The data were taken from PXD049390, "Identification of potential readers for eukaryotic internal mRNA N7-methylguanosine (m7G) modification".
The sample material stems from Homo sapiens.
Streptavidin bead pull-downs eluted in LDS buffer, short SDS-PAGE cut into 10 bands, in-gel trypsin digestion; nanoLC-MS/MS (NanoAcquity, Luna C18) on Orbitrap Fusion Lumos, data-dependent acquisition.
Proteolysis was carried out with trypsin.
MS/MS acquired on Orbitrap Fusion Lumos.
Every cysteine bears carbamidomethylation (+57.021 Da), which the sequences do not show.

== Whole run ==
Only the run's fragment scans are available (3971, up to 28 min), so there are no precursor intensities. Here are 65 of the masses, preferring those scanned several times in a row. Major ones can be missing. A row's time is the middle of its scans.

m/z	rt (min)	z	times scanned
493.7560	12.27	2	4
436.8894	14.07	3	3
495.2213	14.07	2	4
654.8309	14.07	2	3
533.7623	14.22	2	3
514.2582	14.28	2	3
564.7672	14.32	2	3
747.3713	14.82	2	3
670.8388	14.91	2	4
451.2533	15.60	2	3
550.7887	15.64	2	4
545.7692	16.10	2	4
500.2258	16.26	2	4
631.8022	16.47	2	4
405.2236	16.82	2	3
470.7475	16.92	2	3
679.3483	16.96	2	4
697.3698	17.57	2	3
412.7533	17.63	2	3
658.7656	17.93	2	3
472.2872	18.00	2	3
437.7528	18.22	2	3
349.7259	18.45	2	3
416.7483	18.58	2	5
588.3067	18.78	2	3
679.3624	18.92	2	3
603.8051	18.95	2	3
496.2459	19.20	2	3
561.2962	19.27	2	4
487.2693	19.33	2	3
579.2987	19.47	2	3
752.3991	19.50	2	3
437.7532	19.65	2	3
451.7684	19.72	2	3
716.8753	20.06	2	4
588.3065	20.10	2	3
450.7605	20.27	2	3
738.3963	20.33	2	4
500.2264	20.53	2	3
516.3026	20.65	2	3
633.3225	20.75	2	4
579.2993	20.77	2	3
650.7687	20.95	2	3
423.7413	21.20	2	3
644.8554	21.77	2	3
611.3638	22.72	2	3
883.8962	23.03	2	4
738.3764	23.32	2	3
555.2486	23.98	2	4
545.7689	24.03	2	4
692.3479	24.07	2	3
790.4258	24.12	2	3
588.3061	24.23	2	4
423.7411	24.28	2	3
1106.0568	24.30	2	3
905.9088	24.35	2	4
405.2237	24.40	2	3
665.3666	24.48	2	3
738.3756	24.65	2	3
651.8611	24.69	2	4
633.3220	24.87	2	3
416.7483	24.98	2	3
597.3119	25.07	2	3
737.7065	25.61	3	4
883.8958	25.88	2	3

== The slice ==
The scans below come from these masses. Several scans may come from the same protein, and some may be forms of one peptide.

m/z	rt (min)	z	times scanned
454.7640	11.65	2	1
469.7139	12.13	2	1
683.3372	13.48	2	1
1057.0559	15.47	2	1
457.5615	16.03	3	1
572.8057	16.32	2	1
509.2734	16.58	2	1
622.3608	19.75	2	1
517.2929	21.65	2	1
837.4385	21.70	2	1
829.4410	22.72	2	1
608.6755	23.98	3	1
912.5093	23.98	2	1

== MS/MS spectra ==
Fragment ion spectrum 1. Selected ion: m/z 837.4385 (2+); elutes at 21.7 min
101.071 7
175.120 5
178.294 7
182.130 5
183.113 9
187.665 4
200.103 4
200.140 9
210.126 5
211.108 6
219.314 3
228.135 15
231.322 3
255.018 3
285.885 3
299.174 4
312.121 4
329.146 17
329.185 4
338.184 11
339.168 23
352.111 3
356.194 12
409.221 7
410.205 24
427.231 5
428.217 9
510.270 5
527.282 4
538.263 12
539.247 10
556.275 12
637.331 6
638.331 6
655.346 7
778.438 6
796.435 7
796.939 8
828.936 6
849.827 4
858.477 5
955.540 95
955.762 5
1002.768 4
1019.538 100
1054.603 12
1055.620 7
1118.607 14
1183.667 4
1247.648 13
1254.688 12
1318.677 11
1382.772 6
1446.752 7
Matches:
- QVQAEVPGSPIFVM(ox)R, 0.99
Protein: Acetyl-CoA carboxylase 1 (ACACA, Q13085)
Assigned peaks:
y1: 175.120
y6: 778.438
y9: 1019.538
y9 2+: 510.270
y10: 1118.607
y11: 1247.648
y12: 1318.677
y13: 1446.752
b2: 228.135
b3: 356.194
b4: 427.231
b5: 556.275
b6: 655.346
y9-CH4SO: 955.540
y10-CH4SO: 1054.603
y12-CH4SO: 1254.688
b2-H2O: 210.126
b2-NH3: 211.108
b3-H2O: 338.184
b3-NH3: 339.168
b4-H2O: 409.221
b4-NH3: 410.205
b5-H2O: 538.263
b5-NH3: 539.247
b6-H2O: 637.331
a1: 101.071
a2: 200.140
precursor-NH3 2+: 828.936
int QA: 200.103
int VQA: 299.174
int QAE: 329.146
int VQAE: 428.217

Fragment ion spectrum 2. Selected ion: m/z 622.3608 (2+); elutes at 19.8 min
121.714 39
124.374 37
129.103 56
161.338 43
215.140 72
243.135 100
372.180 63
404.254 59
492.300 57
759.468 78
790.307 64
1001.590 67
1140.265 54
Matches:
- LEEIEIIKEK, 0.90
Protein: NFX1-type zinc finger-containing protein 1 (ZNFX1, Q9P2E3)
Assigned peaks:
y3: 404.254
y6: 759.468
y8: 1001.590
b2: 243.135
b3: 372.180
y1-H2O: 129.103
y8-H2O 2+: 492.300
a2: 215.140

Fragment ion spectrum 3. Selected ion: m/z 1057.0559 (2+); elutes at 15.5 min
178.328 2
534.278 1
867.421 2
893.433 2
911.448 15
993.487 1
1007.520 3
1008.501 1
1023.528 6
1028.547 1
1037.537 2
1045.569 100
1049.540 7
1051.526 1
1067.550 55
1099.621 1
Matches: no peptide assigned

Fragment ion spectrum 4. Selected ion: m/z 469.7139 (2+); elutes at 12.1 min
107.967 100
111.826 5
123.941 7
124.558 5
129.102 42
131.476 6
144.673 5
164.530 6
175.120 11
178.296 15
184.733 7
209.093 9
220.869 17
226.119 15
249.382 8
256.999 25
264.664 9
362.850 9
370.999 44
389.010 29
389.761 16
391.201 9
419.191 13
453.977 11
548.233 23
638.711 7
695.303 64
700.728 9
Matches:
- DKFEEDR, 0.75
Protein: Acetyl-CoA carboxylase 1 (ACACA, Q13085), if the peptide is right
Assigned peaks:
y1: 175.120
y3: 419.191
y4: 548.233
y5: 695.303
b3: 391.201
b2-H2O: 226.119

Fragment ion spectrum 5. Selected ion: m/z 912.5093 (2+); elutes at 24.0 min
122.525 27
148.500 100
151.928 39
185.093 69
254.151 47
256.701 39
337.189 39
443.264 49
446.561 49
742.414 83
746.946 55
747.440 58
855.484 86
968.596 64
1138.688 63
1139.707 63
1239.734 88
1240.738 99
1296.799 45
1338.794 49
Matches:
- TTEPGVTGLLLAVEGPAAK, 0.90
Protein: Protein RRP5 homolog (PDCD11, Q14690)
Assigned peaks:
y5: 443.264
y8: 742.414
y10: 968.596
y12: 1138.688
y13: 1239.734
y14: 1338.794
y16 2+: 746.946
b2-H2O: 185.093
int PGV: 254.151
y13 isotope: 1240.738

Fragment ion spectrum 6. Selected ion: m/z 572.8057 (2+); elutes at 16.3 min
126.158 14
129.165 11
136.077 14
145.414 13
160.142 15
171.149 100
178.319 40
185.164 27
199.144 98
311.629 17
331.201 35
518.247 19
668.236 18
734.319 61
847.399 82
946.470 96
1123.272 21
Matches:
- VVVLNCEPSK, 0.90
Protein: Protein RRP5 homolog (PDCD11, Q14690)
Assigned peaks:
y3: 331.201
y6: 734.319
y7: 847.399
y8: 946.470
b2: 199.144
a2: 171.149

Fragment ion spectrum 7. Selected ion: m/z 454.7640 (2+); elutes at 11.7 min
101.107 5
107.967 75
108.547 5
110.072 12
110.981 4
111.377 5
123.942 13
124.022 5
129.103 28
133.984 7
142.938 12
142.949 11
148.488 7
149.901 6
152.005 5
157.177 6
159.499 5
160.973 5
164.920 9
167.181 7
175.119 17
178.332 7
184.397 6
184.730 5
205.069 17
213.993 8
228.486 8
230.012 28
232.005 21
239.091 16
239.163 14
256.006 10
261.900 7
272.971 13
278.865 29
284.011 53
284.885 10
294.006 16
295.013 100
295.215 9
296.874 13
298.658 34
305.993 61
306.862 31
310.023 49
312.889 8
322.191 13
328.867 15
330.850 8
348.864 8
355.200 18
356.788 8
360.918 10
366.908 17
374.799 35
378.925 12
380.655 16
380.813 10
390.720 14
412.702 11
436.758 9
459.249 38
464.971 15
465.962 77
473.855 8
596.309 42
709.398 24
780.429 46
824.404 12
Matches:
- KALHHFR, 0.99
Protein: DNA-directed RNA polymerase I subunit RPA1 (POLR1A, O95602)
Assigned peaks:
y1: 175.119
y2: 322.191
y3: 459.249
y4: 596.309
y4 2+: 298.658
y5: 709.398
y5 2+: 355.200
y6: 780.429
y6 2+: 390.720
b3-H2O: 295.215
a1: 101.107
Imm-H: 110.072

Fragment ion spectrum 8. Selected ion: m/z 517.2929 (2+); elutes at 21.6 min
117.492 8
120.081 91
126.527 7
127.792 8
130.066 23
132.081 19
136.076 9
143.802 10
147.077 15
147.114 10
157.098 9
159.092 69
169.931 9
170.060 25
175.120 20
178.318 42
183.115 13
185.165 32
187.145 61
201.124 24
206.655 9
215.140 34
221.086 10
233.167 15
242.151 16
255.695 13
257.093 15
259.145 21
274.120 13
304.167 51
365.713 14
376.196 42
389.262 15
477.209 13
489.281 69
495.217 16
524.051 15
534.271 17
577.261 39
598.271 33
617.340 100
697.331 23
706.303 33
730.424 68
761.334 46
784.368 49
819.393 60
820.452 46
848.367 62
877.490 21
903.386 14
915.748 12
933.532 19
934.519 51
Matches:
- VGFLQISNR, 0.99
Protein: NFX1-type zinc finger-containing protein 1 (ZNFX1, Q9P2E3)
Assigned peaks:
y1: 175.120
y3: 376.196
y4: 489.281
y5: 617.340
y6: 730.424
y6 2+: 365.713
y7: 877.490
y8: 934.519
b2: 157.098
b3: 304.167
Imm-F: 120.081

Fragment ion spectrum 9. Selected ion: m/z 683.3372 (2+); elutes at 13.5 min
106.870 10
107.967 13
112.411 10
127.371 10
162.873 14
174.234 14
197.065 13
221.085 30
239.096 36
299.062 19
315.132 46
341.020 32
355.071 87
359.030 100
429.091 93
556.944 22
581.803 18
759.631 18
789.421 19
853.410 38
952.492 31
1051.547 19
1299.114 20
Matches:
- DAQVVGM(ox)TTTGAAK, 0.60
Protein: NFX1-type zinc finger-containing protein 1 (ZNFX1, Q9P2E3), if the peptide is right
Assigned peaks:
y9: 853.410
y10: 952.492
y11: 1051.547
b3: 315.132
y12-NH3 2+: 581.803

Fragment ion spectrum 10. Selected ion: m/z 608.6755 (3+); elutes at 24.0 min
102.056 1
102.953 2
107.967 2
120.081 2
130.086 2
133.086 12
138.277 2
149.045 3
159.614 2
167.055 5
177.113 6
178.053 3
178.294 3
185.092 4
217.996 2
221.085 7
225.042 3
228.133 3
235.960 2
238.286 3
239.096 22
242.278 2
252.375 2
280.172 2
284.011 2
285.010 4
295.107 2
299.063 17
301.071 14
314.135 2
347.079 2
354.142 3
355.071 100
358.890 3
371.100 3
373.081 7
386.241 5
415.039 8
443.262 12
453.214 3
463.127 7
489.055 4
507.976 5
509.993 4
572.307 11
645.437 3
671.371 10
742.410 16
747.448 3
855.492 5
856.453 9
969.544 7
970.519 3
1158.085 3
Matches:
- TTEPGVTGLLLAVEGPAAK, 0.90
Protein: Protein RRP5 homolog (PDCD11, Q14690)
Assigned peaks:
y4: 386.241
y5: 443.262
y6: 572.307
y7: 671.371
y8: 742.410
y9: 855.492
b9: 856.453
b10: 969.544
y1-NH3: 130.086
b2-H2O: 185.092
b3-H2O: 314.135
Imm-E: 102.056

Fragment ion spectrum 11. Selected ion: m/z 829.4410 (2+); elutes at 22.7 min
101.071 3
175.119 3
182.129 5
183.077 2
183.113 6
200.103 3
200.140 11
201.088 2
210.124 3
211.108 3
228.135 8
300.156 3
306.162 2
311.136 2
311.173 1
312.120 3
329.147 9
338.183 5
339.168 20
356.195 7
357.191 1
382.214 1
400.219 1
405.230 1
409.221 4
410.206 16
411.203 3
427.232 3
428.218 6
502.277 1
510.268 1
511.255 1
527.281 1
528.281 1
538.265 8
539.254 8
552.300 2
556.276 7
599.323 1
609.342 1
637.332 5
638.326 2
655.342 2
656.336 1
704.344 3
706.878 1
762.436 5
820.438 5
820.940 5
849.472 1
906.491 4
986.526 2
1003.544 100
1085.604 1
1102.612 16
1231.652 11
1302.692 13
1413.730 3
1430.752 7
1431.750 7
Against scan 1, the neutral mass is about 15.99 Da lighter. The peaks in common include that scan's b2, b3, b4, b5, b6 and y1. Shifted by that mass, divided by the ion's charge: scan 1's y6 to 762.436, y9 to 1003.544, y9 2+ to 502.277, y10 to 1102.612, y11 to 1231.652.
Matches:
- QVQAEVPGSPIFVMR, 0.99
Protein: Acetyl-CoA carboxylase 1 (ACACA, Q13085)
Assigned peaks:
y1: 175.119
y2: 306.162
y3: 405.230
y4: 552.300
y6: 762.436
y7: 849.472
y8: 906.491
y9: 1003.544
y9 2+: 502.277
y10: 1102.612
y11: 1231.652
y12: 1302.692
y13: 1430.752
b2: 228.135
b3: 356.195
b4: 427.232
b5: 556.276
b6: 655.342
y9-NH3: 986.526
y13-NH3: 1413.730
y13-H2O 2+: 706.878
b2-H2O: 210.124
b2-NH3: 211.108
b3-H2O: 338.183
b3-NH3: 339.168
b4-H2O: 409.221
b4-NH3: 410.206
b5-H2O: 538.265
b5-NH3: 539.254
b6-H2O: 637.332
a1: 101.071
a2: 200.140
a5: 528.281
precursor-H2O 2+: 820.438
precursor-NH3 2+: 820.940
int AE-H2O: 183.077
int QA: 200.103
int AE: 201.088
int AEV: 300.156
int QAE-H2O: 311.136
int QAE: 329.147
int VQAE: 428.218
int PGSPIF: 599.323
y13 isotope: 1431.750

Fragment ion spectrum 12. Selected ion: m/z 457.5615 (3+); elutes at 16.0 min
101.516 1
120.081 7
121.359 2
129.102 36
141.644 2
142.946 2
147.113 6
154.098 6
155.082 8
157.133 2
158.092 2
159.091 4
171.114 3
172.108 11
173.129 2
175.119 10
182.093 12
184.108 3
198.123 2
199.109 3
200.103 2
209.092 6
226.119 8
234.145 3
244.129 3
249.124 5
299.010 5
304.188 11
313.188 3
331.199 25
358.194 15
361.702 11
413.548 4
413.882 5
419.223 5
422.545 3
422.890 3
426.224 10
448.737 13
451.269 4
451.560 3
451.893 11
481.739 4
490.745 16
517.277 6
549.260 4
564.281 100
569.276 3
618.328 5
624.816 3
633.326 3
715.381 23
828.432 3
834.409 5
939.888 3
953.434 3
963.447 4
Matches:
- DKFEEDRIYR, 0.99
Protein: Acetyl-CoA carboxylase 1 (ACACA, Q13085)
Assigned peaks:
y1: 175.119
y3: 451.269
y4 2+: 304.188
y5 2+: 361.702
y6 2+: 426.224
y7 2+: 490.745
y8 2+: 564.281
y9 3+: 419.223
b2: 244.129
y1-NH3: 158.092
y6-NH3: 834.409
y7-NH3: 963.447
y7-H2O 2+: 481.739
b2-H2O: 226.119
precursor-H2O 3+: 451.560
precursor-NH3 3+: 451.893
Imm-F: 120.081
Looks chimeric with: QAPTWPSK/2 at m/z 457.74, with y1 147.113, b2 200.103, y2 234.145, y3 331.199, y4 517.277, y5 618.328, y6 715.381

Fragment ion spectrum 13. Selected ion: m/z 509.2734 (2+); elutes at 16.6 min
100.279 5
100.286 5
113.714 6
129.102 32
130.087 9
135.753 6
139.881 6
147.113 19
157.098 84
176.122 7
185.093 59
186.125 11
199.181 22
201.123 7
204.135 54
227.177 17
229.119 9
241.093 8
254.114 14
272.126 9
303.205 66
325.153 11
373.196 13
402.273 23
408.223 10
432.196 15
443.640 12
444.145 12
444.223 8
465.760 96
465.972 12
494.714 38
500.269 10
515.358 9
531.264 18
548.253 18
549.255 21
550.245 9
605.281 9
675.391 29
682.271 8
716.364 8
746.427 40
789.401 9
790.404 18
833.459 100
Matches:
- SPSACLVVGK, 0.99
Protein: DNA-directed RNA polymerase I subunit RPA1 (POLR1A, O95602)
Assigned peaks:
y1: 147.113
y2: 204.135
y3: 303.205
y4: 402.273
y5: 515.358
y6: 675.391
y7: 746.427
y8: 833.459
y9 2+: 465.760
b2: 185.093
b3: 272.126
y1-H2O: 129.102
y1-NH3: 130.087
y2-H2O: 186.125
b3-H2O: 254.114
b4-H2O: 325.153
a2: 157.098
precursor-H2O 2+: 500.269
int SACL: 432.196

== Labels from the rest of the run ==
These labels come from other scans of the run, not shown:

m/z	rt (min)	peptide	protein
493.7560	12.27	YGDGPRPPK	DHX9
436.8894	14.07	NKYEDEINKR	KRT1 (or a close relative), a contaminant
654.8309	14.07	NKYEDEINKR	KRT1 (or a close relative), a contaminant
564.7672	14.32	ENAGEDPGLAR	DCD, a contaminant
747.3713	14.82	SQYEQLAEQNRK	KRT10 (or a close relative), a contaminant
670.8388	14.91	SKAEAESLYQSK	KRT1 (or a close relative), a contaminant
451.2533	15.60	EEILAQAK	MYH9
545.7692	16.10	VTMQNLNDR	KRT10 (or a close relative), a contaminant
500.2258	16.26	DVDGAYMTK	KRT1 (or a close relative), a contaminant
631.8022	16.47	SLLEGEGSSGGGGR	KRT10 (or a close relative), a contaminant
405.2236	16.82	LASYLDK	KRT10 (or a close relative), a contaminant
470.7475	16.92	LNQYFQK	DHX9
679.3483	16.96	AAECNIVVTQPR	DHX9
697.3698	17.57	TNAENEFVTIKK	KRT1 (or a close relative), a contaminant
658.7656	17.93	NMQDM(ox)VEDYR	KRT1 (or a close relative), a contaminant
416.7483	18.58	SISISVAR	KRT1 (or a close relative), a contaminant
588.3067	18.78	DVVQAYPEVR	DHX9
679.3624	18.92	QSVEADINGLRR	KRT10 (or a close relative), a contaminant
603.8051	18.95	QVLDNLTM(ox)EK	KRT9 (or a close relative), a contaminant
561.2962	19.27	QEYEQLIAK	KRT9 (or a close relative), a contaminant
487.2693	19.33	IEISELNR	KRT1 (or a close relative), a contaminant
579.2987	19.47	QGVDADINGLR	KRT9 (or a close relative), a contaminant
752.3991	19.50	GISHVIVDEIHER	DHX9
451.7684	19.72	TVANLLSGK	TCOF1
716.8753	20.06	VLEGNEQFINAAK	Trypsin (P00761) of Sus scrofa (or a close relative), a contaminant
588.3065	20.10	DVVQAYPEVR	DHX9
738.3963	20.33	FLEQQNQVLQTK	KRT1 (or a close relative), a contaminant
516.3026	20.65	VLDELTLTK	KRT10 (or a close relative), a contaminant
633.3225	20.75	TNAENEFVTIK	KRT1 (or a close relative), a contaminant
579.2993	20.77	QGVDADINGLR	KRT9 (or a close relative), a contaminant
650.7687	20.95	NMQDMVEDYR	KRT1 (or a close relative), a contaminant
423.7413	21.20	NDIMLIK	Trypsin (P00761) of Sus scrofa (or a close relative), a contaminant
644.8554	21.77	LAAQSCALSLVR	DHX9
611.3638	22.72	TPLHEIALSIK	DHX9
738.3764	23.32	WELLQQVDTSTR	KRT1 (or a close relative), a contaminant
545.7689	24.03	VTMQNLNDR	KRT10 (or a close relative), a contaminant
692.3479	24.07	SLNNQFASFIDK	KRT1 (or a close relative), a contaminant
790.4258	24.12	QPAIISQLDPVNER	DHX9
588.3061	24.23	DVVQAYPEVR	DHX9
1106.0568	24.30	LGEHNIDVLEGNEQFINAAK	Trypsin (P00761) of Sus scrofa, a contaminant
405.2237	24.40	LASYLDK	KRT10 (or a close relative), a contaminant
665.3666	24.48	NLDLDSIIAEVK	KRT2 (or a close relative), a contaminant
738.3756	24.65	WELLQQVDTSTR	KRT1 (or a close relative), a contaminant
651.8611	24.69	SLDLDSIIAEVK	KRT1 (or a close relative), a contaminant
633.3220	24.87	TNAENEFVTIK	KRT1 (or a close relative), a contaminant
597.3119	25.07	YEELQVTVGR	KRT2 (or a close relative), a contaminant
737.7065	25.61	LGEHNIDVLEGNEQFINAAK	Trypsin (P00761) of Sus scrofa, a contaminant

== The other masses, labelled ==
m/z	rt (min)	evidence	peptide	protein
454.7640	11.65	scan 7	KALHHFR	POLR1A
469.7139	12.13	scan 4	DKFEEDR (uncertain)	ACACA, if the peptide is right
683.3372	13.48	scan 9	DAQVVGM(ox)TTTGAAK (uncertain)	ZNFX1, if the peptide is right
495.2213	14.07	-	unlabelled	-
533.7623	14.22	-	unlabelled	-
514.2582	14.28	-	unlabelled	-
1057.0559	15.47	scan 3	unlabelled	-
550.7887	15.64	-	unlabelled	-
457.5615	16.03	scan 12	DKFEEDRIYR	ACACA
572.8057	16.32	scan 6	VVVLNCEPSK	PDCD11
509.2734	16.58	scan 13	SPSACLVVGK	POLR1A
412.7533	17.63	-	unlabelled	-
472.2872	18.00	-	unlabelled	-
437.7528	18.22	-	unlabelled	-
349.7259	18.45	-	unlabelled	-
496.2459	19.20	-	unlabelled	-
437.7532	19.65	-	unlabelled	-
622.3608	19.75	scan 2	LEEIEIIKEK	ZNFX1
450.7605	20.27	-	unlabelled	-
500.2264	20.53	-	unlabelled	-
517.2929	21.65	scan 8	VGFLQISNR	ZNFX1
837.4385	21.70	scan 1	QVQAEVPGSPIFVM(ox)R	ACACA
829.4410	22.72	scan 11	QVQAEVPGSPIFVMR	ACACA
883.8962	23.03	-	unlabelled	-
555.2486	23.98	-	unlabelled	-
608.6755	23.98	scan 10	TTEPGVTGLLLAVEGPAAK	PDCD11
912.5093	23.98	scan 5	TTEPGVTGLLLAVEGPAAK	PDCD11
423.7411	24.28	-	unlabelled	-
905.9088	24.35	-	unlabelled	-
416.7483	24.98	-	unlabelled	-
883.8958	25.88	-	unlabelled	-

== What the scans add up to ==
- Scans 1, 11 and 12: 2 peptides of Acetyl-CoA carboxylase 1 (ACACA, Q13085). These scans cover residues 336-350 and 1362-1371 of its 2346 residues. Scan 4 may belong here too.
- Scans 2 and 8: 2 peptides of NFX1-type zinc finger-containing protein 1 (ZNFX1, Q9P2E3). These scans cover residues 1208-1216 and 1640-1649 of its 1918 residues. Scan 9 may belong here too.
- Scans 5, 6 and 10: 2 peptides of Protein RRP5 homolog (PDCD11, Q14690). These scans cover residues 594-603 and 982-1000 of its 1871 residues.
- Scans 7 and 13: 2 peptides of DNA-directed RNA polymerase I subunit RPA1 (POLR1A, O95602). These scans cover residues 1064-1070 and 1695-1704 of its 1720 residues.